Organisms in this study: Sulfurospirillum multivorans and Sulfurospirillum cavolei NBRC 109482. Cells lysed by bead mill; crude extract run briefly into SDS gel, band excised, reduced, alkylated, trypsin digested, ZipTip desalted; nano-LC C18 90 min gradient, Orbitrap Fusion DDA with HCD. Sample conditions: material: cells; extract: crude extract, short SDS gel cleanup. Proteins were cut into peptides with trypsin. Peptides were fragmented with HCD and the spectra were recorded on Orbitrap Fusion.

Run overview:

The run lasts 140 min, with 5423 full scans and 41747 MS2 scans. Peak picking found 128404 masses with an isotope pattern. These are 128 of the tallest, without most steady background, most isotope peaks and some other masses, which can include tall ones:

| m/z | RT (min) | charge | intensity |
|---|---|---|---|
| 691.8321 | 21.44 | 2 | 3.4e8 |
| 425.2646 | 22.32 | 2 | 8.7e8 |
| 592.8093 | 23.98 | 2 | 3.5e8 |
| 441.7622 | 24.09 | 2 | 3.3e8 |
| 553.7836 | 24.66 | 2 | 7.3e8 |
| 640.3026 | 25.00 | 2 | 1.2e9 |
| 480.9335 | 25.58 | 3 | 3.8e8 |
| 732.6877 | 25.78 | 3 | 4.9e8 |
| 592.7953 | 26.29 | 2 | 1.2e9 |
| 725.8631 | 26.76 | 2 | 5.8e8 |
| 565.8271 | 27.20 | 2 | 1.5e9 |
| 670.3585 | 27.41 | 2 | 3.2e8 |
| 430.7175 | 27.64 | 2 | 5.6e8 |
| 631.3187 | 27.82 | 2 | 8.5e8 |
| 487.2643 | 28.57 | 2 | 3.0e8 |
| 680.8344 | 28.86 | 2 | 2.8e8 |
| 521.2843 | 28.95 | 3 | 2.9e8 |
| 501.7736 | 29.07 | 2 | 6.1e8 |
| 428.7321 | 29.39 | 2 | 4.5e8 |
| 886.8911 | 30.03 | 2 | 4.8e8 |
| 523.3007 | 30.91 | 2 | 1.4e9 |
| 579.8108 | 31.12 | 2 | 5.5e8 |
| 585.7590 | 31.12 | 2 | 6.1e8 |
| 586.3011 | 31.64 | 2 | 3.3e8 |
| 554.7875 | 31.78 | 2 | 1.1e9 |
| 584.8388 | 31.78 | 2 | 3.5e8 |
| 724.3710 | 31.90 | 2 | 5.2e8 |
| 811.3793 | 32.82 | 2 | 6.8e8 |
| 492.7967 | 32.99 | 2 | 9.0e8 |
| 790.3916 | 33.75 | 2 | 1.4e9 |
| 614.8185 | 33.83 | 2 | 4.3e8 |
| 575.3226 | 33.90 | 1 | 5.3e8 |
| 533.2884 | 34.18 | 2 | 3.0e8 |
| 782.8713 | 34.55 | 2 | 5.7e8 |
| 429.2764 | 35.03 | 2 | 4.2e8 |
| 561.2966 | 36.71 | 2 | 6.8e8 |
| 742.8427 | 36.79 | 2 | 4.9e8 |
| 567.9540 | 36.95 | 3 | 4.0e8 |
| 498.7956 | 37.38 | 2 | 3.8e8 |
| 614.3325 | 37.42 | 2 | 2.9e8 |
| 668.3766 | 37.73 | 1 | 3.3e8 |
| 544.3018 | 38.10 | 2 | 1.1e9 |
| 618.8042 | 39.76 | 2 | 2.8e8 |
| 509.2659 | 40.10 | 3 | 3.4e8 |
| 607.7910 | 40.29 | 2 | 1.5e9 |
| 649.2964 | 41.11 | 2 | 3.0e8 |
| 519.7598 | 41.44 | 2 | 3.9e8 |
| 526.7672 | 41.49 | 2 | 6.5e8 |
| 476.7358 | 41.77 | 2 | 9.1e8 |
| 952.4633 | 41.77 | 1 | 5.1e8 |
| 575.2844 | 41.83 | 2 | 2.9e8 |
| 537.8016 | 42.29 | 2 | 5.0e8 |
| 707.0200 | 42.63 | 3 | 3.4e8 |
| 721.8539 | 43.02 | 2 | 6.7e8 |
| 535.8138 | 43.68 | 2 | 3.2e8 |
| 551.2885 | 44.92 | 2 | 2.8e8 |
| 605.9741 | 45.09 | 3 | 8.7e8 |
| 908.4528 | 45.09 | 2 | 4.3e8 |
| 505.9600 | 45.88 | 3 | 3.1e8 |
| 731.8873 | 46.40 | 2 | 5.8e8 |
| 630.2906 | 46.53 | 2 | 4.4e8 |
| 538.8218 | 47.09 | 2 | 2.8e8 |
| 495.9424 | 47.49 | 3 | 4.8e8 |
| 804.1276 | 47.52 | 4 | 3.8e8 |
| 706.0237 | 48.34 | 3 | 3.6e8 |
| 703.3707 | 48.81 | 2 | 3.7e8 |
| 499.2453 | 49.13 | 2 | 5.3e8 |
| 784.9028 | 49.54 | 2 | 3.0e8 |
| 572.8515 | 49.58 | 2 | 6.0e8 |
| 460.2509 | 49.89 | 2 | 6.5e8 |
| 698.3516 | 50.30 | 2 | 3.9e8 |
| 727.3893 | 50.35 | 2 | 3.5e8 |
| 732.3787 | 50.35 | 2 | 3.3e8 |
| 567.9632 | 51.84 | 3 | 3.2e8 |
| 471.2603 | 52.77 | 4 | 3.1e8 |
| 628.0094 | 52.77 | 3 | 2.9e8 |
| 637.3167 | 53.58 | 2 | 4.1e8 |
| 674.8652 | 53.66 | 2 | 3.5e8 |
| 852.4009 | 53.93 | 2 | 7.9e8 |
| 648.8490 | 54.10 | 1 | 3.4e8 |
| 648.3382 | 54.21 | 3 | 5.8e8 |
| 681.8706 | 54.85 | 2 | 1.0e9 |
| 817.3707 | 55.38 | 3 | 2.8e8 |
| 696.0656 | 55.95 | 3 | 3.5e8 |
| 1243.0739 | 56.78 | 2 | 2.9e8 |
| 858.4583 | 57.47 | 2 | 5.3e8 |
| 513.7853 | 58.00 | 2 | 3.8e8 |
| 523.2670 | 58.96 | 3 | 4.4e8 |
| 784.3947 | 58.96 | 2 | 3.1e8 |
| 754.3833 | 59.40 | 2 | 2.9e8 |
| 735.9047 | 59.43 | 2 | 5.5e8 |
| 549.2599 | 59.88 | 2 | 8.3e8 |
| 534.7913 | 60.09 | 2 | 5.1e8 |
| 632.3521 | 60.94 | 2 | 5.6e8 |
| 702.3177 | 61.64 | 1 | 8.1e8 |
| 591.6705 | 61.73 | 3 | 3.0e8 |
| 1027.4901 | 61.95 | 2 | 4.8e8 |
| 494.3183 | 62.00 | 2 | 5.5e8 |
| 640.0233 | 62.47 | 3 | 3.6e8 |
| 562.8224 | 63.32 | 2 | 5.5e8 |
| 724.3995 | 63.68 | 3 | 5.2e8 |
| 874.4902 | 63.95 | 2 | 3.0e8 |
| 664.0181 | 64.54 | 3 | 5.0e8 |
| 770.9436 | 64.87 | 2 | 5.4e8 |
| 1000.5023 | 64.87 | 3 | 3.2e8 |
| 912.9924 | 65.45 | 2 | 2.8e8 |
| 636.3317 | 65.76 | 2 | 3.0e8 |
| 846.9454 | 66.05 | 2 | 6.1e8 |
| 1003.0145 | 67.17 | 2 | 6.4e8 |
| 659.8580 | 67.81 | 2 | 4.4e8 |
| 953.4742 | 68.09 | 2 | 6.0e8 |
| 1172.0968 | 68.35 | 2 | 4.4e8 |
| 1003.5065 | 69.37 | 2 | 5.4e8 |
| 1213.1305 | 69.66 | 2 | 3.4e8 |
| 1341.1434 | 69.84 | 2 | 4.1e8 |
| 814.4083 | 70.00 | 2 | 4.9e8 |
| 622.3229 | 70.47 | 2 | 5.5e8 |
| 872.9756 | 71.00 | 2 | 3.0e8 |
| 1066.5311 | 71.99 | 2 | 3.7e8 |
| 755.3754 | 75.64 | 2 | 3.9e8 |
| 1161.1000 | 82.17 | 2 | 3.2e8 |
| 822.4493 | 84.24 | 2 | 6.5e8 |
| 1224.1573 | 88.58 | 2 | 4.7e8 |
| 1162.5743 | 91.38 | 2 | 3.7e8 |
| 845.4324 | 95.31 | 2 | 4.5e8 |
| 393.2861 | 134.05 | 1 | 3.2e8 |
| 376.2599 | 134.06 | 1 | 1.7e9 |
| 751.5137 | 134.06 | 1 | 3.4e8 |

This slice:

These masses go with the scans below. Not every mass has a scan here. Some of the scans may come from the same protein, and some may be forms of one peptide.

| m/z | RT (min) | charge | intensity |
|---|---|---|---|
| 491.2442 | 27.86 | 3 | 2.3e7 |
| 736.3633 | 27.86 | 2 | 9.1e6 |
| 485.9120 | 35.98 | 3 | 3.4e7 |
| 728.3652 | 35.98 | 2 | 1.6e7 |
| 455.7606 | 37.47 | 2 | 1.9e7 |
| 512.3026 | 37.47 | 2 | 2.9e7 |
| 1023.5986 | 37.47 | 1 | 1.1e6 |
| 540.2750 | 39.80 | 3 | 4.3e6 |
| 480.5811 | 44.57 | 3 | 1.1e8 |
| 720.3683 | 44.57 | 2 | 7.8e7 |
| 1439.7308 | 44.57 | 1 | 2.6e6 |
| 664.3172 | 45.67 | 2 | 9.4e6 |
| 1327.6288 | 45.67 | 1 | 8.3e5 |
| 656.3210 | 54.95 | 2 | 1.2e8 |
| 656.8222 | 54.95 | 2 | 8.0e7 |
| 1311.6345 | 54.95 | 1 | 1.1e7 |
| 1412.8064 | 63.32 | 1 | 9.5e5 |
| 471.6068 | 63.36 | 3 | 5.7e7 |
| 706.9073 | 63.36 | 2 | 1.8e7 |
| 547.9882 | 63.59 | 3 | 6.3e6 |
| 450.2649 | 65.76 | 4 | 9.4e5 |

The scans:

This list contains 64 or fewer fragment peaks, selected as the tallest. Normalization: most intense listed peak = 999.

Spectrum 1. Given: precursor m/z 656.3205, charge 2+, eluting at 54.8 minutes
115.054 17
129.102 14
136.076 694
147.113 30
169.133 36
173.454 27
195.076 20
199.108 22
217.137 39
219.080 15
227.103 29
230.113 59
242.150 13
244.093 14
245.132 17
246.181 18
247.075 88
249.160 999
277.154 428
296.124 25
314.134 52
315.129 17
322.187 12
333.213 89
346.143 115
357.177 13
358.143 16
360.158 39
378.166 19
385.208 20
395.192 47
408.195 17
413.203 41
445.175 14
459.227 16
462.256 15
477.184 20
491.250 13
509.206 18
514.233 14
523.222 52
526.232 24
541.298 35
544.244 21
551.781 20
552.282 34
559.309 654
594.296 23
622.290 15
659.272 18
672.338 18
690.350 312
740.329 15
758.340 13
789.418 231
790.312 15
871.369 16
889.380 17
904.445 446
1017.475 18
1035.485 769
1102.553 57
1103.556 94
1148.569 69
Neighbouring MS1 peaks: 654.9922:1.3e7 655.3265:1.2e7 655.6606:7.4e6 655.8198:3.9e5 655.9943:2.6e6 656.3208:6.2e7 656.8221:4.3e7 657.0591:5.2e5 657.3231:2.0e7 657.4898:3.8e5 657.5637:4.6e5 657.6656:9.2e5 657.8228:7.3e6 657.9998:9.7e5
Sequence: YLMDVMPESVK, almost certain, 99%
Protein: Pyruvate-ferredoxin/flavodoxin oxidoreductase (por, A0AA86AQI5)
Assigned peaks: [(147.113, "y1"), (246.181, "y2"), (333.213, "y3"), (462.256, "y4"), (559.309, "y5"), (690.350, "y6"), (789.418, "y7"), (904.445, "y8"), (1035.485, "y9"), (1148.569, "y10"), (277.154, "b2"), (408.195, "b3"), (523.222, "b4"), (622.290, "b5"), (129.102, "y1-H2O"), (541.298, "y5-H2O"), (672.338, "y6-H2O"), (1017.475, "y9-H2O"), (249.160, "a2"), (594.296, "a5"), (199.108, "internal PE-CO"), (217.137, "internal LM-CO"), (219.080, "internal MD-CO"), (227.103, "internal PE"), (245.132, "internal LM"), (247.075, "internal MD"), (296.124, "internal PES-H2O"), (314.134, "internal PES"), (346.143, "internal MDV"), (358.143, "internal MPE"), (360.158, "internal LMD"), (413.203, "internal PESV"), (445.175, "internal MPES"), (459.227, "internal LMDV"), (477.184, "internal MDVM"), (136.076, "Y immonium")]

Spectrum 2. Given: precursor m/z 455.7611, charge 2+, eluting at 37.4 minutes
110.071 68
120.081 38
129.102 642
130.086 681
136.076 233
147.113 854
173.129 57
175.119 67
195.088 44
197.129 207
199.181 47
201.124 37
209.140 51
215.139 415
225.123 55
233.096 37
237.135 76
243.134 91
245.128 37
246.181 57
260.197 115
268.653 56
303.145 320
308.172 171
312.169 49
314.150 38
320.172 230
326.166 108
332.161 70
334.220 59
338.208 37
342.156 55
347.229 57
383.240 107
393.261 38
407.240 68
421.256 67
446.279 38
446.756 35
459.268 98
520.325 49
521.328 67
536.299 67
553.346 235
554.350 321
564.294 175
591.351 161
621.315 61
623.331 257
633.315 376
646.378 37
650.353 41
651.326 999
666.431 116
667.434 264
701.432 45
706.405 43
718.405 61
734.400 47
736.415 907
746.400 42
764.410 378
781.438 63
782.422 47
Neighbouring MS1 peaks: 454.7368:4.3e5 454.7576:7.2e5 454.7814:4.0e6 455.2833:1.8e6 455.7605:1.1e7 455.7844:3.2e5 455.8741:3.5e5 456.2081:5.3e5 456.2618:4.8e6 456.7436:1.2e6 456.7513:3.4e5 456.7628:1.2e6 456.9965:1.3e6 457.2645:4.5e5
Sequence: YRPFSIK, highly likely, 90%
Protein: Pyruvate-ferredoxin/flavodoxin oxidoreductase (por, A0AA86AQI5)
Assigned peaks: [(147.113, "y1"), (260.197, "y2"), (347.229, "y3"), (591.351, "y5"), (320.172, "b2"), (564.294, "b4"), (651.326, "b5"), (326.166, "b5++"), (764.410, "b6"), (129.102, "y1-H2O"), (130.086, "y1-NH3"), (303.145, "b2-NH3"), (633.315, "b5-H2O"), (746.400, "b6-H2O"), (536.299, "a4"), (623.331, "a5"), (736.415, "a6"), (446.756, "precursor-H2O++"), (173.129, "internal SI-CO"), (201.124, "internal SI"), (245.128, "internal PF"), (314.150, "internal PFS-H2O"), (332.161, "internal PFS"), (120.081, "F immonium"), (136.076, "Y immonium")]

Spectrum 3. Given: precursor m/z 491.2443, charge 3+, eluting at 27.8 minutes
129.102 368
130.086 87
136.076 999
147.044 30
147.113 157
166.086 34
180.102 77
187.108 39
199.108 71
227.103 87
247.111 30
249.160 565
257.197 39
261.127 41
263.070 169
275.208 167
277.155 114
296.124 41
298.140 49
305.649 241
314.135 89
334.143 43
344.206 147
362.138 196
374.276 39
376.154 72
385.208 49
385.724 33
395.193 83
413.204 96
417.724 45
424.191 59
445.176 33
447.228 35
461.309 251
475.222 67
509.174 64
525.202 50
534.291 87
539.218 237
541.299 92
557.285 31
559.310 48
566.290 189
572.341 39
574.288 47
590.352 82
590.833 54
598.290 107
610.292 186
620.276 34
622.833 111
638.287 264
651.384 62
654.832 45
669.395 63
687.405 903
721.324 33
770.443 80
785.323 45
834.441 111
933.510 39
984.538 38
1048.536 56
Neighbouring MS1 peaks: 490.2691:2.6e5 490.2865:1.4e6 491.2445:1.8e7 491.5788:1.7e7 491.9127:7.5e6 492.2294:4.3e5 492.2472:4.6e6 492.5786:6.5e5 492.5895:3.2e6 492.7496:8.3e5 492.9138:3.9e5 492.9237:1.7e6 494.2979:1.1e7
Sequence: YLM[Oxidation]DVM[Oxidation]PESVKK, almost certain, 99%
Protein: Pyruvate-ferredoxin/flavodoxin oxidoreductase (por, A0AA86AQI5)
Assigned peaks: [(147.113, "y1"), (275.208, "y2"), (374.276, "y3"), (461.309, "y4"), (590.352, "y5"), (687.405, "y6"), (344.206, "y6++"), (834.441, "y7"), (417.724, "y7++"), (933.510, "y8"), (1048.536, "y9"), (598.290, "y10++"), (654.832, "y11++"), (277.155, "b2"), (424.191, "b3"), (539.218, "b4"), (638.287, "b5"), (785.323, "b6"), (129.102, "y1-H2O"), (130.086, "y1-NH3"), (257.197, "y2-H2O"), (572.341, "y5-H2O"), (669.395, "y6-H2O"), (770.443, "y7-CH4SO"), (385.724, "y7-CH4SO++"), (984.538, "y9-CH4SO"), (566.290, "y10-CH4SO++"), (622.833, "y11-CH4SO++"), (475.222, "b4-CH4SO"), (574.288, "b5-CH4SO"), (620.276, "b5-H2O"), (721.324, "b6-CH4SO"), (249.160, "a2"), (610.292, "a5"), (187.108, "internal SV"), (199.108, "internal PE-CO"), (227.103, "internal PE"), (247.111, "internal VM[Oxidation]"), (261.127, "internal LM[Oxidation]"), (263.070, "internal M[Oxidation]D"), (296.124, "internal PES-H2O"), (314.135, "internal PES"), (362.138, "internal M[Oxidation]DV"), (376.154, "internal LM[Oxidation]D"), (413.204, "internal PESV"), (509.174, "internal M[Oxidation]DVM[Oxidation]"), (541.299, "internal PESVK"), (136.076, "Y immonium")]

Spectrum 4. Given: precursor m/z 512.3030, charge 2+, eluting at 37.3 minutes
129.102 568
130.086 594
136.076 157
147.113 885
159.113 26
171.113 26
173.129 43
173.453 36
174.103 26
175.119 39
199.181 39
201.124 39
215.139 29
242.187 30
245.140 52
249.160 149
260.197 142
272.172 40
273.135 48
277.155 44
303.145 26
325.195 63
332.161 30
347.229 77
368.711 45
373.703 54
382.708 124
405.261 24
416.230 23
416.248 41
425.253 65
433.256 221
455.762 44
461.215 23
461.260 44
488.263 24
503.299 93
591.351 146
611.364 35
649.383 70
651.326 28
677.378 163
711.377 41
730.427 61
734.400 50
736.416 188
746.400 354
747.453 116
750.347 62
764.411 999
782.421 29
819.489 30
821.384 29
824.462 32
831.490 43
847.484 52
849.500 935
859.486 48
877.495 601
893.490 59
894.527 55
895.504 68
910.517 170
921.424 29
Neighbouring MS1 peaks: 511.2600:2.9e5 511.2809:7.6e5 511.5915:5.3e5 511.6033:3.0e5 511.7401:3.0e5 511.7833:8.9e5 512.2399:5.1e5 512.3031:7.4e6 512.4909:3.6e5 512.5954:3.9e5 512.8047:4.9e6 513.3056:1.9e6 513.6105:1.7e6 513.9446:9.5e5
Relative to scan 2, the neutral mass is about 113.08 Da heavier. The two peak together, so the shorter may have broken off the longer in the ion source. Recurring here: that scan's y1, y2, y3 and y5. Shifted by that mass, divided by the ion's charge: that scan's b2 to 433.256 (b3 here), b4 to 677.378 (b5 here), b5 to 764.411 (b6 here), b5++ to 382.708 (b6++ here), b6 to 877.495 (b7 here).
Sequence: LYRPFSIK, almost certain, 99%
Protein: Pyruvate-ferredoxin/flavodoxin oxidoreductase (por, A0AA86AQI5)
Assigned peaks: [(147.113, "y1"), (260.197, "y2"), (347.229, "y3"), (591.351, "y5"), (747.453, "y6"), (910.517, "y7"), (455.762, "y7++"), (277.155, "b2"), (433.256, "b3"), (677.378, "b5"), (764.411, "b6"), (382.708, "b6++"), (877.495, "b7"), (129.102, "y1-H2O"), (130.086, "y1-NH3"), (242.187, "y2-H2O"), (730.427, "y6-NH3"), (893.490, "y7-NH3"), (416.230, "b3-NH3"), (746.400, "b6-H2O"), (373.703, "b6-H2O++"), (859.486, "b7-H2O"), (249.160, "a2"), (405.261, "a3"), (649.383, "a5"), (736.416, "a6"), (849.500, "a7"), (503.299, "precursor-H2O++"), (173.129, "internal SI-CO"), (201.124, "internal SI"), (332.161, "internal PFS"), (488.263, "internal RPFS"), (136.076, "Y immonium")]

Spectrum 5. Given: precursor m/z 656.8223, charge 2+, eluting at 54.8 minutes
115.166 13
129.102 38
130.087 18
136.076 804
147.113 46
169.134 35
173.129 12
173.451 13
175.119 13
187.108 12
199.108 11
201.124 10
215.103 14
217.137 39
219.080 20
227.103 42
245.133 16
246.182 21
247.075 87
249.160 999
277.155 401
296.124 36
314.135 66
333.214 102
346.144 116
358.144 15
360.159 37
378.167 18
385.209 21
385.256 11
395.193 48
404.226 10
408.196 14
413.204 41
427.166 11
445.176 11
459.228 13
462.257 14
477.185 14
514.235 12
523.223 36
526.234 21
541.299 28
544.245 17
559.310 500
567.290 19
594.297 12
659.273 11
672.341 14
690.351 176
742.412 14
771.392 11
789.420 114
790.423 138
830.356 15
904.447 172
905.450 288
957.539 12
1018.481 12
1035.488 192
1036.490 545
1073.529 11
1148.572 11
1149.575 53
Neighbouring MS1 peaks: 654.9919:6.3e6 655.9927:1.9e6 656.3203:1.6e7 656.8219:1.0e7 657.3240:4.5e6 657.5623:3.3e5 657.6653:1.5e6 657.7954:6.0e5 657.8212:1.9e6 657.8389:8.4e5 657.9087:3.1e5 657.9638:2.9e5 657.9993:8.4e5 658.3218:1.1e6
Sequence: YLMDVMPESVK as its M+1 isotope, almost certain, 99%
Protein: Pyruvate-ferredoxin/flavodoxin oxidoreductase (por, A0AA86AQI5)
Assigned peaks: [(147.113, "y1"), (246.182, "y2"), (333.214, "y3"), (462.257, "y4"), (559.310, "y5"), (690.351, "y6"), (789.420, "y7"), (904.447, "y8"), (1035.488, "y9"), (1148.572, "y10"), (277.155, "b2"), (408.196, "b3"), (523.223, "b4"), (129.102, "y1-H2O"), (130.087, "y1-NH3"), (541.299, "y5-H2O"), (672.341, "y6-H2O"), (249.160, "a2"), (187.108, "internal SV"), (199.108, "internal PE-CO"), (215.103, "internal DV"), (217.137, "internal LM-CO"), (219.080, "internal MD-CO"), (227.103, "internal PE"), (245.133, "internal LM"), (247.075, "internal MD"), (296.124, "internal PES-H2O"), (314.135, "internal PES"), (346.144, "internal MDV"), (358.144, "internal MPE"), (360.159, "internal LMD"), (413.204, "internal PESV"), (445.176, "internal MPES"), (459.228, "internal LMDV"), (477.185, "internal MDVM"), (136.076, "Y immonium"), (790.423, "y7 isotope"), (905.450, "y8 isotope"), (1036.490, "y9 isotope"), (1149.575, "y10 isotope")]

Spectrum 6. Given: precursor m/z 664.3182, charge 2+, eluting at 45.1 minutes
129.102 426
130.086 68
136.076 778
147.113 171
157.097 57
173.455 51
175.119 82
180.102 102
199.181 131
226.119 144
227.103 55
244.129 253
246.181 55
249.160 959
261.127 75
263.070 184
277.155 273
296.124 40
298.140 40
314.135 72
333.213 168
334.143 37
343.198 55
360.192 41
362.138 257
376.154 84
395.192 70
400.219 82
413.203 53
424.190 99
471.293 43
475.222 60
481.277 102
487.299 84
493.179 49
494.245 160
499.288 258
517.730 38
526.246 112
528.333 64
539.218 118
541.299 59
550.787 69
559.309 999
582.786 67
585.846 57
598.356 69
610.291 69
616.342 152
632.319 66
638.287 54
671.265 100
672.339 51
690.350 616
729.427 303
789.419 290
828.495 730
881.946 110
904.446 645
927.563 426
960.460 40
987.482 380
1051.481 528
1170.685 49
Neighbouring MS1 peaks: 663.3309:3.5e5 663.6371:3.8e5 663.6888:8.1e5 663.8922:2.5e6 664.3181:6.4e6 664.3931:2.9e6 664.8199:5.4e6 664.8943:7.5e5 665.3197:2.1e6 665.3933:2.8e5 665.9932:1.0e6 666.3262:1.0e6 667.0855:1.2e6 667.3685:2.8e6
Against scan 1, this peptide measures about 16.00 Da heavier. Shared peaks include that scan's b2, y1, y2, y3, y5, y6, y7 and y8. Shifted by that mass: that scan's b3 to 424.190, b4 to 539.218, b5 to 638.287, y9 to 1051.481.
Sequence: YLM[Oxidation]DVMPESVK, almost certain, 99%
Protein: Pyruvate-ferredoxin/flavodoxin oxidoreductase (por, A0AA86AQI5)
Assigned peaks: [(147.113, "y1"), (246.181, "y2"), (333.213, "y3"), (559.309, "y5"), (690.350, "y6"), (789.419, "y7"), (904.446, "y8"), (1051.481, "y9"), (526.246, "y9++"), (582.786, "y10++"), (277.155, "b2"), (424.190, "b3"), (539.218, "b4"), (638.287, "b5"), (129.102, "y1-H2O"), (130.086, "y1-NH3"), (541.299, "y5-H2O"), (672.339, "y6-H2O"), (987.482, "y9-CH4SO"), (494.245, "y9-CH4SO++"), (517.730, "y9-NH3++"), (550.787, "y10-CH4SO++"), (360.192, "b3-CH4SO"), (475.222, "b4-CH4SO"), (249.160, "a2"), (610.291, "a5"), (632.319, "precursor-CH4SO++"), (227.103, "internal PE"), (261.127, "internal LM[Oxidation]"), (263.070, "internal M[Oxidation]D"), (296.124, "internal PES-H2O"), (314.135, "internal PES"), (362.138, "internal M[Oxidation]DV"), (376.154, "internal LM[Oxidation]D"), (413.203, "internal PESV"), (493.179, "internal M[Oxidation]DVM"), (136.076, "Y immonium")]
Apparently also in the isolation window: GVDKVVLEQALR/2 at m/z 663.89, with b2 157.097, y1 175.119, b4 400.219, y4 487.299, b5 499.288, b6 598.356, y5 616.342, y6 729.427, y7 828.495, y8 927.563, y10 1170.685

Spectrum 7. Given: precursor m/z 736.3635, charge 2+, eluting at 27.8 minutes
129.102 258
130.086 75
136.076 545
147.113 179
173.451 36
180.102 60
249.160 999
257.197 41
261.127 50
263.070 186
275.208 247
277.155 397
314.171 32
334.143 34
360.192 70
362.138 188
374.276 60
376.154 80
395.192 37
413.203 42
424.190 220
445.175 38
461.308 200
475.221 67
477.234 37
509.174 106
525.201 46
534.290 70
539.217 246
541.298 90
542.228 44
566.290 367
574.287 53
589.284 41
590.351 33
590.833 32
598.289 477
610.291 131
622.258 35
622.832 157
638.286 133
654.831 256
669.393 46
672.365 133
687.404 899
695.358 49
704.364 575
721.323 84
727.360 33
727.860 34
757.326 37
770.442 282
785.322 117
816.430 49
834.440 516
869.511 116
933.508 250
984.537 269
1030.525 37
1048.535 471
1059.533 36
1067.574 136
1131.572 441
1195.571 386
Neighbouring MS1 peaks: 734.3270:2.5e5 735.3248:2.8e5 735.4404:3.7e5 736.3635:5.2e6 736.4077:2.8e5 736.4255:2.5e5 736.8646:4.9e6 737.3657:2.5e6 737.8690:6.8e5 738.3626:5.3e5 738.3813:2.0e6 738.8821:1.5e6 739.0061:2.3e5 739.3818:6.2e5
Same neutral mass as scan 3, in a different charge state and at about the same time. Recurring here: scan 3's y4, y5, y6, y7, y8, y9, y10++ and y11++.
Sequence: YLM[Oxidation]DVM[Oxidation]PESVKK, almost certain, 99%
Protein: Pyruvate-ferredoxin/flavodoxin oxidoreductase (por, A0AA86AQI5)
Assigned peaks: [(147.113, "y1"), (275.208, "y2"), (374.276, "y3"), (461.308, "y4"), (590.351, "y5"), (687.404, "y6"), (834.440, "y7"), (933.508, "y8"), (1048.535, "y9"), (1195.571, "y10"), (598.289, "y10++"), (654.831, "y11++"), (277.155, "b2"), (424.190, "b3"), (539.217, "b4"), (638.286, "b5"), (785.322, "b6"), (129.102, "y1-H2O"), (130.086, "y1-NH3"), (257.197, "y2-H2O"), (669.393, "y6-H2O"), (770.442, "y7-CH4SO"), (816.430, "y7-H2O"), (869.511, "y8-CH4SO"), (984.537, "y9-CH4SO"), (1030.525, "y9-H2O"), (1131.572, "y10-CH4SO"), (566.290, "y10-CH4SO++"), (589.284, "y10-H2O++"), (622.832, "y11-CH4SO++"), (360.192, "b3-CH4SO"), (475.221, "b4-CH4SO"), (574.287, "b5-CH4SO"), (721.323, "b6-CH4SO"), (249.160, "a2"), (610.291, "a5"), (757.326, "a6"), (704.364, "precursor-CH4SO++"), (727.360, "precursor-H2O++"), (261.127, "internal LM[Oxidation]"), (263.070, "internal M[Oxidation]D"), (362.138, "internal M[Oxidation]DV"), (376.154, "internal LM[Oxidation]D"), (413.203, "internal PESV"), (509.174, "internal M[Oxidation]DVM[Oxidation]"), (541.298, "internal PESVK"), (136.076, "Y immonium"), (727.860, "precursor-H2O++ isotope")]

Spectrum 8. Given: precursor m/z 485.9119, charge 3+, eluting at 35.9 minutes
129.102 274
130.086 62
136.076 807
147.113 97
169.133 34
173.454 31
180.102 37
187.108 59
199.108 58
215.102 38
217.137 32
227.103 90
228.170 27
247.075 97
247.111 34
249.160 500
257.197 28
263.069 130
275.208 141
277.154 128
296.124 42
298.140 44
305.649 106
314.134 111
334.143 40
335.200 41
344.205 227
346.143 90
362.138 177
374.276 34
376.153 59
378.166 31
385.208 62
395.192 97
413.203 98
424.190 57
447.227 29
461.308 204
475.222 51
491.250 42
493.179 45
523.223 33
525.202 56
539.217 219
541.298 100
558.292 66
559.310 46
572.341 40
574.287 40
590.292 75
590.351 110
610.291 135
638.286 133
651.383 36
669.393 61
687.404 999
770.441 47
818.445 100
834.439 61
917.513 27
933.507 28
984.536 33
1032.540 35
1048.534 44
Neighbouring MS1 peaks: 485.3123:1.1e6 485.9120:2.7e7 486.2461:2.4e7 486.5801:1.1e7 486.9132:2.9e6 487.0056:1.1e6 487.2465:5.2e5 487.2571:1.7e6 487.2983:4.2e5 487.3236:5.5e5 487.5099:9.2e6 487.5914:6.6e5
Compared with scan 3, the neutral mass is about 16.00 Da lighter. The peaks in common include scan 3's b5, y1, y2, y3, y4, y5, y6 and y6++. Shifted by that mass, divided by the ion's charge: scan 3's y7 to 818.445, y8 to 917.513, y9 to 1032.540, y10++ to 590.292.
Sequence: YLM[Oxidation]DVMPESVKK, almost certain, 98%
Protein: Pyruvate-ferredoxin/flavodoxin oxidoreductase (por, A0AA86AQI5)
Assigned peaks: [(147.113, "y1"), (275.208, "y2"), (374.276, "y3"), (461.308, "y4"), (590.351, "y5"), (687.404, "y6"), (344.205, "y6++"), (818.445, "y7"), (917.513, "y8"), (1032.540, "y9"), (590.292, "y10++"), (277.154, "b2"), (424.190, "b3"), (539.217, "b4"), (638.286, "b5"), (129.102, "y1-H2O"), (130.086, "y1-NH3"), (257.197, "y2-H2O"), (572.341, "y5-H2O"), (669.393, "y6-H2O"), (335.200, "y6-H2O++"), (558.292, "y10-CH4SO++"), (475.222, "b4-CH4SO"), (574.287, "b5-CH4SO"), (249.160, "a2"), (610.291, "a5"), (187.108, "internal SV"), (199.108, "internal PE-CO"), (215.102, "internal DV"), (227.103, "internal PE"), (228.170, "internal VK"), (263.069, "internal M[Oxidation]D"), (296.124, "internal PES-H2O"), (314.134, "internal PES"), (346.143, "internal DVM"), (362.138, "internal M[Oxidation]DV"), (376.153, "internal LM[Oxidation]D"), (413.203, "internal PESV"), (493.179, "internal M[Oxidation]DVM"), (541.298, "internal PESVK"), (136.076, "Y immonium")]

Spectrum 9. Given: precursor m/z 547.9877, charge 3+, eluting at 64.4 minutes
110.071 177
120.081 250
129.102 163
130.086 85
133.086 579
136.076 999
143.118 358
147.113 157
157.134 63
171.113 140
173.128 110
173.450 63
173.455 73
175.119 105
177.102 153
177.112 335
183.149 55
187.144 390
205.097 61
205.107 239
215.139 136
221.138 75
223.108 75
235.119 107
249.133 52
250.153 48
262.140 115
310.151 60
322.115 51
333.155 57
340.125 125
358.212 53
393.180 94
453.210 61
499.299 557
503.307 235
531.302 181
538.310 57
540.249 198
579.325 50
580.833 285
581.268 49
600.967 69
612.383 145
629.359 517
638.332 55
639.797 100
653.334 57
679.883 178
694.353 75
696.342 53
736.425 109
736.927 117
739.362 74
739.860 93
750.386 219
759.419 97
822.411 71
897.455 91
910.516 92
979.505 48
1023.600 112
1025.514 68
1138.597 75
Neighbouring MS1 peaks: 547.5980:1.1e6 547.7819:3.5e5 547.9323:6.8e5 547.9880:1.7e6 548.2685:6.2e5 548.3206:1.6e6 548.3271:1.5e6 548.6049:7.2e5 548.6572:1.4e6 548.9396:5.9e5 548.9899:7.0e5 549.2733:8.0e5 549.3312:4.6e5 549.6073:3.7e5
Sequence: GLITPHLYRPFSIK, almost certain, 99%
Protein: Pyruvate-ferredoxin/flavodoxin oxidoreductase (por, A0AA86AQI5)
Assigned peaks: [(147.113, "y1"), (910.516, "y7"), (1023.600, "y8"), (580.833, "y9++"), (629.359, "y10++"), (679.883, "y11++"), (736.425, "y12++"), (171.113, "b2"), (129.102, "y1-H2O"), (130.086, "y1-NH3"), (143.118, "a2"), (110.071, "H immonium"), (120.081, "F immonium"), (136.076, "Y immonium"), (736.927, "y12++ isotope")]

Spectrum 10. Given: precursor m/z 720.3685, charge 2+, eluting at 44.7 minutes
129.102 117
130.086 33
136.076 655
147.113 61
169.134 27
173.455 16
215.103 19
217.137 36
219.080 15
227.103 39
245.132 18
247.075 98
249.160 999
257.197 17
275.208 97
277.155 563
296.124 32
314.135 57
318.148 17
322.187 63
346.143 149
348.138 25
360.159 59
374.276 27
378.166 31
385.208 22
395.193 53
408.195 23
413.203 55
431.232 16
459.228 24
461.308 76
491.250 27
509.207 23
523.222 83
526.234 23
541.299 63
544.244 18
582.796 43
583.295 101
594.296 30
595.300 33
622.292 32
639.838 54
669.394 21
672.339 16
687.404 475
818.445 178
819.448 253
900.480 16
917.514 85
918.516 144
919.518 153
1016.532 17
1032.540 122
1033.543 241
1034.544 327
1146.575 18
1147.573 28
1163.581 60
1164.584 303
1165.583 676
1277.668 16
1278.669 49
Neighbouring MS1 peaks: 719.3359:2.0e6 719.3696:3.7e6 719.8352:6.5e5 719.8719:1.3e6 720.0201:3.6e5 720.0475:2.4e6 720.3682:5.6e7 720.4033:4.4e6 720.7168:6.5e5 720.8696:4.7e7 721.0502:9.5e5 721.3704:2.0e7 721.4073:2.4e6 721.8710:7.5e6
Relative to scan 8, this peptide measures about 15.99 Da lighter. Recurring here: scan 8's y1, y2, y3, y4, y6, y7, y8 and y9. Shifted by that mass: scan 8's b3 to 408.195, b4 to 523.222, b5 to 622.292.
Sequence: YLMDVMPESVKK, almost certain, 99%
Protein: Pyruvate-ferredoxin/flavodoxin oxidoreductase (por, A0AA86AQI5)
Assigned peaks: [(147.113, "y1"), (275.208, "y2"), (374.276, "y3"), (461.308, "y4"), (687.404, "y6"), (818.445, "y7"), (917.514, "y8"), (1032.540, "y9"), (1163.581, "y10"), (277.155, "b2"), (408.195, "b3"), (523.222, "b4"), (622.292, "b5"), (129.102, "y1-H2O"), (130.086, "y1-NH3"), (257.197, "y2-H2O"), (669.394, "y6-H2O"), (900.480, "y8-NH3"), (249.160, "a2"), (594.296, "a5"), (215.103, "internal DV"), (217.137, "internal LM-CO"), (219.080, "internal MD-CO"), (227.103, "internal PE"), (245.132, "internal LM"), (247.075, "internal MD"), (296.124, "internal PES-H2O"), (314.135, "internal PES"), (346.143, "internal MDV"), (360.159, "internal LMD"), (413.203, "internal PESV"), (459.228, "internal LMDV"), (541.299, "internal PESVK"), (136.076, "Y immonium")]

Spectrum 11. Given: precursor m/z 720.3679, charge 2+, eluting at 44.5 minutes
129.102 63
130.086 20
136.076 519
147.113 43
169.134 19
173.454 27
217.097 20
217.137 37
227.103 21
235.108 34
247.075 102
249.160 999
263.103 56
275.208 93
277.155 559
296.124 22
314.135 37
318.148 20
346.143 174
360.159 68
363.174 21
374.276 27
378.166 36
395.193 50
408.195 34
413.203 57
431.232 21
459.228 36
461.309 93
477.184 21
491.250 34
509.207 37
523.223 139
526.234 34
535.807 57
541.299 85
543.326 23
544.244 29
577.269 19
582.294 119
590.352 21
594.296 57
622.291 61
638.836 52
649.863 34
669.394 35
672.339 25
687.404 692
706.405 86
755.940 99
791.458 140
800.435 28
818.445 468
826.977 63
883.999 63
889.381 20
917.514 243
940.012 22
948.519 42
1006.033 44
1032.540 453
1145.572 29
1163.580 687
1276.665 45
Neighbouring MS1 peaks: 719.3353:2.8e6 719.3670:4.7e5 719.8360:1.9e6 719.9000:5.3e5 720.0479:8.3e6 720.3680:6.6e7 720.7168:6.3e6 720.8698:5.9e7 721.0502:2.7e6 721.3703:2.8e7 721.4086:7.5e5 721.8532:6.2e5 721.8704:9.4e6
The same precursor as scan 10 and at about the same time. Recurring here: scan 10's y2, y3, y4, y6, y7, y8, y9 and y10.
Sequence: YLMDVMPESVKK, almost certain, 99%
Protein: Pyruvate-ferredoxin/flavodoxin oxidoreductase (por, A0AA86AQI5)
Assigned peaks: [(147.113, "y1"), (275.208, "y2"), (374.276, "y3"), (461.309, "y4"), (590.352, "y5"), (687.404, "y6"), (818.445, "y7"), (917.514, "y8"), (1032.540, "y9"), (1163.580, "y10"), (582.294, "y10++"), (1276.665, "y11"), (638.836, "y11++"), (277.155, "b2"), (408.195, "b3"), (523.223, "b4"), (622.291, "b5"), (129.102, "y1-H2O"), (130.086, "y1-NH3"), (669.394, "y6-H2O"), (800.435, "y7-H2O"), (1145.572, "y10-H2O"), (249.160, "a2"), (594.296, "a5"), (227.103, "internal PE"), (247.075, "internal MD"), (296.124, "internal PES-H2O"), (314.135, "internal PES"), (346.143, "internal MDV"), (360.159, "internal LMD"), (413.203, "internal PESV"), (459.228, "internal LMDV"), (477.184, "internal MDVM"), (541.299, "internal PESVK"), (136.076, "Y immonium")]

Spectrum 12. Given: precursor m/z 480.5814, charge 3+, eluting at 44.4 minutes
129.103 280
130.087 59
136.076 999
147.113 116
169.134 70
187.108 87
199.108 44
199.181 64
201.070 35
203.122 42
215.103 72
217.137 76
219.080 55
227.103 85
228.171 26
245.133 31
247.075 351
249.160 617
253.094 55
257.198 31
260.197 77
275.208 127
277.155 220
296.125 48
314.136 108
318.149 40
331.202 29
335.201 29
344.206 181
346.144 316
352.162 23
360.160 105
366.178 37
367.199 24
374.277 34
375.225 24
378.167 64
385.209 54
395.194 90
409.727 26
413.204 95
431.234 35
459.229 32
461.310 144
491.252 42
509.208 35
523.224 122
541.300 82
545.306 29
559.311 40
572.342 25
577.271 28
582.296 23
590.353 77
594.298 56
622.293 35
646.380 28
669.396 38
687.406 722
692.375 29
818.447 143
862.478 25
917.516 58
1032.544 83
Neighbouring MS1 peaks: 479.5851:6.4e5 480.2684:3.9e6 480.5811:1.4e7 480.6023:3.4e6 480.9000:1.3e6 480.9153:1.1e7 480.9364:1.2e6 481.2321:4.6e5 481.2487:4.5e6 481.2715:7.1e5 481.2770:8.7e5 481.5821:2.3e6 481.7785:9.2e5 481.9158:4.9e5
The same neutral mass as scan 10, at another charge and at about the same time. The peaks in common include that scan's y1, y2, y3, y4, y6, y7, y8 and y9.
Sequence: YLMDVMPESVKK, almost certain, 99%
Protein: Pyruvate-ferredoxin/flavodoxin oxidoreductase (por, A0AA86AQI5)
Assigned peaks: [(147.113, "y1"), (275.208, "y2"), (374.277, "y3"), (461.310, "y4"), (590.353, "y5"), (687.406, "y6"), (344.206, "y6++"), (818.447, "y7"), (409.727, "y7++"), (917.516, "y8"), (1032.544, "y9"), (582.296, "y10++"), (277.155, "b2"), (523.224, "b4"), (622.293, "b5"), (129.103, "y1-H2O"), (130.087, "y1-NH3"), (257.198, "y2-H2O"), (572.342, "y5-H2O"), (669.396, "y6-H2O"), (335.201, "y6-H2O++"), (249.160, "a2"), (594.298, "a5"), (187.108, "internal SV"), (199.108, "internal PE-CO"), (215.103, "internal DV"), (217.137, "internal LM-CO"), (219.080, "internal MD-CO"), (227.103, "internal PE"), (228.171, "internal VK"), (245.133, "internal LM"), (247.075, "internal MD"), (296.125, "internal PES-H2O"), (314.136, "internal PES"), (346.144, "internal MDV"), (360.160, "internal LMD"), (413.204, "internal PESV"), (459.229, "internal LMDV"), (541.300, "internal PESVK"), (136.076, "Y immonium")]

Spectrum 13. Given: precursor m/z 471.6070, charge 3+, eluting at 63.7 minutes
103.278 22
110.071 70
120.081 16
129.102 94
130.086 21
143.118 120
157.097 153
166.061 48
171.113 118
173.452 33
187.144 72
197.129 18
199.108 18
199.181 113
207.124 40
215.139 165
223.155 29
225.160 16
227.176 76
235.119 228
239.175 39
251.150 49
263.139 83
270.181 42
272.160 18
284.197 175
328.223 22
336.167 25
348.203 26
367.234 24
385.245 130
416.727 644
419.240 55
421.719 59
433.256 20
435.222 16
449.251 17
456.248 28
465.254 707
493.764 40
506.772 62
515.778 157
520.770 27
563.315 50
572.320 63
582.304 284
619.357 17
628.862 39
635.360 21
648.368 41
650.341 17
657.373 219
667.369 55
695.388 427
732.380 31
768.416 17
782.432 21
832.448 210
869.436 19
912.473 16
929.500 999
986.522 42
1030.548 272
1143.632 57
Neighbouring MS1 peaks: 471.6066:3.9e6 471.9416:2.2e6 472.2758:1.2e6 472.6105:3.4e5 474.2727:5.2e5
Sequence: VGLITPHLYRPF, almost certain, 99%
Protein: Pyruvate-ferredoxin/flavodoxin oxidoreductase (por, A0AA86AQI5)
Assigned peaks: [(263.139, "y2"), (419.240, "y3"), (582.304, "y4"), (695.388, "y5"), (832.448, "y6"), (416.727, "y6++"), (929.500, "y7"), (465.254, "y7++"), (1030.548, "y8"), (515.778, "y8++"), (1143.632, "y9"), (572.320, "y9++"), (628.862, "y10++"), (657.373, "y11++"), (157.097, "b2"), (270.181, "b3"), (912.473, "y7-NH3"), (506.772, "y8-H2O++"), (563.315, "y9-H2O++"), (648.368, "y11-H2O++"), (129.102, "a2"), (143.118, "internal GL-CO"), (171.113, "internal GL"), (187.144, "internal IT-CO"), (197.129, "internal IT-H2O"), (199.108, "internal TP"), (199.181, "internal LI-CO"), (207.124, "internal PH-CO"), (215.139, "internal IT"), (223.155, "internal HL-CO"), (227.176, "internal LI"), (235.119, "internal PH"), (251.150, "internal HL"), (284.197, "internal GLI"), (328.223, "internal LIT"), (336.167, "internal TPH"), (348.203, "internal PHL"), (385.245, "internal GLIT"), (433.256, "internal LYR"), (449.251, "internal ITPH"), (667.369, "internal PHLYR"), (110.071, "H immonium"), (120.081, "F immonium")]

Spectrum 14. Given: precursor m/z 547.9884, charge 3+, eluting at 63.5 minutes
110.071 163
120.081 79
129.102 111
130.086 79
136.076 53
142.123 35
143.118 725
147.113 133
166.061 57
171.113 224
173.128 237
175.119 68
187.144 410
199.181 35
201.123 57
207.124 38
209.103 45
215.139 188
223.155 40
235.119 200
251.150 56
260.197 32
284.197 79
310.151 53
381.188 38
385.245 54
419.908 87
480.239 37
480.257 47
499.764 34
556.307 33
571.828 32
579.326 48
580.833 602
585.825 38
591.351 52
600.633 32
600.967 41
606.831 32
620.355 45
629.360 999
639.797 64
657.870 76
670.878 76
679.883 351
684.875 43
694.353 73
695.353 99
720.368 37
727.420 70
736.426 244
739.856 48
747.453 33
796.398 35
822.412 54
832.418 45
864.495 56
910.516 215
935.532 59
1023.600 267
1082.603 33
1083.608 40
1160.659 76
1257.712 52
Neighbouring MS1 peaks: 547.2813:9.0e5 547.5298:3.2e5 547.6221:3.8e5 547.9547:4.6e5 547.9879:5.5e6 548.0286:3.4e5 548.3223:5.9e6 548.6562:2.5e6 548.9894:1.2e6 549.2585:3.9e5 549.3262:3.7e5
The same precursor as scan 9. The peaks in common include that scan's b2, y1, y7, y8, y9++, y10++, y11++ and y12++.
Sequence: GLITPHLYRPFSIK, almost certain, 99%
Protein: Pyruvate-ferredoxin/flavodoxin oxidoreductase (por, A0AA86AQI5)
Assigned peaks: [(147.113, "y1"), (260.197, "y2"), (591.351, "y5"), (747.453, "y6"), (910.516, "y7"), (1023.600, "y8"), (1160.659, "y9"), (580.833, "y9++"), (1257.712, "y10"), (629.360, "y10++"), (679.883, "y11++"), (736.426, "y12++"), (171.113, "b2"), (284.197, "b3"), (385.245, "b4"), (129.102, "y1-H2O"), (130.086, "y1-NH3"), (571.828, "y9-H2O++"), (620.355, "y10-H2O++"), (670.878, "y11-H2O++"), (727.420, "y12-H2O++"), (143.118, "a2"), (173.128, "internal SI-CO"), (187.144, "internal IT-CO"), (201.123, "internal SI"), (207.124, "internal PH-CO"), (215.139, "internal IT"), (223.155, "internal HL-CO"), (235.119, "internal PH"), (251.150, "internal HL"), (110.071, "H immonium"), (120.081, "F immonium"), (136.076, "Y immonium")]

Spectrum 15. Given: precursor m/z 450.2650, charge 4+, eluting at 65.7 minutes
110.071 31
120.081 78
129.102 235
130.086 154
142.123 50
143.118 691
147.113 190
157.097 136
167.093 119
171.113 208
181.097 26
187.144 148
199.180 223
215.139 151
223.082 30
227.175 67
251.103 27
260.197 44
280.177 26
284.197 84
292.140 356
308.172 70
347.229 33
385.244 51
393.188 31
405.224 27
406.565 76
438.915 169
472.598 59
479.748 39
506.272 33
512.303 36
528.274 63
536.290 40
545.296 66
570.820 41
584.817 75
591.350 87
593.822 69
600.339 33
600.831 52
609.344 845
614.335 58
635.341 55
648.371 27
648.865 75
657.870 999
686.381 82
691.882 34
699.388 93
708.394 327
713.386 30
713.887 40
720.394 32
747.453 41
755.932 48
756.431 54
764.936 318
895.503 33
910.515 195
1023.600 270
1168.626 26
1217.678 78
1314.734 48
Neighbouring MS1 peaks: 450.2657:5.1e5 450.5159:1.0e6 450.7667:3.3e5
Compared with scan 14, this peptide measures about 156.09 Da heavier. Shared peaks include scan 14's y1, y2, y5, y6, y7 and y8.
Sequence: VGLITPH[Carbamidomethyl]LYRPFSIK, highly likely, 90%
Protein: Pyruvate-ferredoxin/flavodoxin oxidoreductase (por, A0AA86AQI5)
Assigned peaks: [(147.113, "y1"), (260.197, "y2"), (347.229, "y3"), (591.350, "y5"), (747.453, "y6"), (910.515, "y7"), (1023.600, "y8"), (512.303, "y8++"), (1217.678, "y9"), (609.344, "y9++"), (406.565, "y9+++"), (1314.734, "y10"), (657.870, "y10++"), (438.915, "y10+++"), (708.394, "y11++"), (472.598, "y11+++"), (764.936, "y12++"), (157.097, "b2"), (130.086, "y1-NH3"), (600.339, "y9-H2O++"), (600.831, "y9-NH3++"), (648.865, "y10-H2O++"), (699.388, "y11-H2O++"), (755.932, "y12-H2O++"), (129.102, "a2"), (143.118, "internal GL-CO"), (171.113, "internal GL"), (187.144, "internal IT-CO"), (199.180, "internal LI-CO"), (215.139, "internal IT"), (227.175, "internal LI"), (280.177, "internal H[Carbamidomethyl]L-CO"), (284.197, "internal GLI"), (292.140, "internal PH[Carbamidomethyl]"), (308.172, "internal H[Carbamidomethyl]L"), (385.244, "internal GLIT"), (393.188, "internal TPH[Carbamidomethyl]"), (405.224, "internal PH[Carbamidomethyl]L"), (506.272, "internal ITPH[Carbamidomethyl]"), (110.071, "H immonium"), (120.081, "F immonium"), (756.431, "y12-H2O++ isotope")]

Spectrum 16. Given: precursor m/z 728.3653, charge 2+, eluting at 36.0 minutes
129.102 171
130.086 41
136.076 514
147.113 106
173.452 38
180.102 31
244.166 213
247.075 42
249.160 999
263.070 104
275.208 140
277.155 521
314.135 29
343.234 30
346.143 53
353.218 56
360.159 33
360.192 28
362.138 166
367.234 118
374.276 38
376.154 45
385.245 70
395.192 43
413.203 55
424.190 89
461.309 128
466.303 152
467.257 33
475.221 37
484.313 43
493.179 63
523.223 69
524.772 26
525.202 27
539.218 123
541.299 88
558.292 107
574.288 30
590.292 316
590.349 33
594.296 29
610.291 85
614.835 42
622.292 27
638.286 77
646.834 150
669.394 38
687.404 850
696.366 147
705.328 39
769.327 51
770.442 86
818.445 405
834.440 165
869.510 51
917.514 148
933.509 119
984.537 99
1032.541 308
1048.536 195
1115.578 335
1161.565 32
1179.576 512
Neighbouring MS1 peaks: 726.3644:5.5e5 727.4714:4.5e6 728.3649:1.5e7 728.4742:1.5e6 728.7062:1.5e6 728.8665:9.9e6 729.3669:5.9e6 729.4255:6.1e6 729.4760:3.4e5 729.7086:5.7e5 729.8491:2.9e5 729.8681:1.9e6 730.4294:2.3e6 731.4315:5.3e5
Same neutral mass as scan 8, at another charge and at about the same time. Recurring here: that scan's y3, y4, y5, y6, y7, y8, y9 and y10++.
Sequence: YLM[Oxidation]DVMPESVKK, more likely than not, 70%; YLMDVM[Oxidation]PESVKK, less likely, 30%
Too few site-determining ions to place the modification firmly.
Protein: Pyruvate-ferredoxin/flavodoxin oxidoreductase (por, A0AA86AQI5)
Assigned peaks for the leading candidate: [(147.113, "y1"), (275.208, "y2"), (374.276, "y3"), (461.309, "y4"), (590.349, "y5"), (687.404, "y6"), (818.445, "y7"), (917.514, "y8"), (1032.541, "y9"), (1179.576, "y10"), (590.292, "y10++"), (646.834, "y11++"), (277.155, "b2"), (424.190, "b3"), (539.218, "b4"), (638.286, "b5"), (769.327, "b6"), (129.102, "y1-H2O"), (130.086, "y1-NH3"), (669.394, "y6-H2O"), (1115.578, "y10-CH4SO"), (1161.565, "y10-H2O"), (558.292, "y10-CH4SO++"), (614.835, "y11-CH4SO++"), (360.192, "b3-CH4SO"), (475.221, "b4-CH4SO"), (574.288, "b5-CH4SO"), (705.328, "b6-CH4SO"), (249.160, "a2"), (610.291, "a5"), (696.366, "precursor-CH4SO++"), (263.070, "internal M[Oxidation]D"), (314.135, "internal PES"), (346.143, "internal DVM"), (362.138, "internal M[Oxidation]DV"), (376.154, "internal LM[Oxidation]D"), (413.203, "internal PESV"), (493.179, "internal M[Oxidation]DVM"), (541.299, "internal PESVK"), (136.076, "Y immonium")]

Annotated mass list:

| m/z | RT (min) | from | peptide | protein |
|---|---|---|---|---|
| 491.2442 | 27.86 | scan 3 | YLM[Oxidation]DVM[Oxidation]PESVKK | por |
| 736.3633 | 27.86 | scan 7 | YLM[Oxidation]DVM[Oxidation]PESVKK | por |
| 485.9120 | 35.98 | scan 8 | YLM[Oxidation]DVMPESVKK | por |
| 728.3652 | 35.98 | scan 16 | YLM[Oxidation]DVMPESVKK (site uncertain) | por |
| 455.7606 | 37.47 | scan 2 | YRPFSIK | por |
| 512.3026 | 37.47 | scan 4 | LYRPFSIK | por |
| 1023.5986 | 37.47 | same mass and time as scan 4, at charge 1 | LYRPFSIK | por |
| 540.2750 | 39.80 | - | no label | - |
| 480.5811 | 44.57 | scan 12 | YLMDVMPESVKK | por |
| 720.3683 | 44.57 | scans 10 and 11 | YLMDVMPESVKK | por |
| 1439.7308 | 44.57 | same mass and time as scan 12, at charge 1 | YLMDVMPESVKK | por |
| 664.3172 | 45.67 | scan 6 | YLM[Oxidation]DVMPESVK | por |
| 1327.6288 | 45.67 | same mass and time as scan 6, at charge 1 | YLM[Oxidation]DVMPESVK | por |
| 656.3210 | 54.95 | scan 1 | YLMDVMPESVK | por |
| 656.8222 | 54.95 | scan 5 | YLMDVMPESVK as its M+1 isotope | por |
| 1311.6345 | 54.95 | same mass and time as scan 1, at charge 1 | YLMDVMPESVK | por |
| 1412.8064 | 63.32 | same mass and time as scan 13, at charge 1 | VGLITPHLYRPF | por |
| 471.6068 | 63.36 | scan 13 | VGLITPHLYRPF | por |
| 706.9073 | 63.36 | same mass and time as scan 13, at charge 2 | VGLITPHLYRPF | por |
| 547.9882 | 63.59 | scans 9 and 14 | GLITPHLYRPFSIK | por |
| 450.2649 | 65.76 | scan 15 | VGLITPH[Carbamidomethyl]LYRPFSIK | por |

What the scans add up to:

- Scans 1, 2, 3, 4, 5, 6, 7, 8, 9, 10, 11, 12, 13, 14, 15 and 16: 7 peptides of Pyruvate-ferredoxin/flavodoxin oxidoreductase (por, A0AA86AQI5). These scans cover residues 297-323 of its 1187 residues.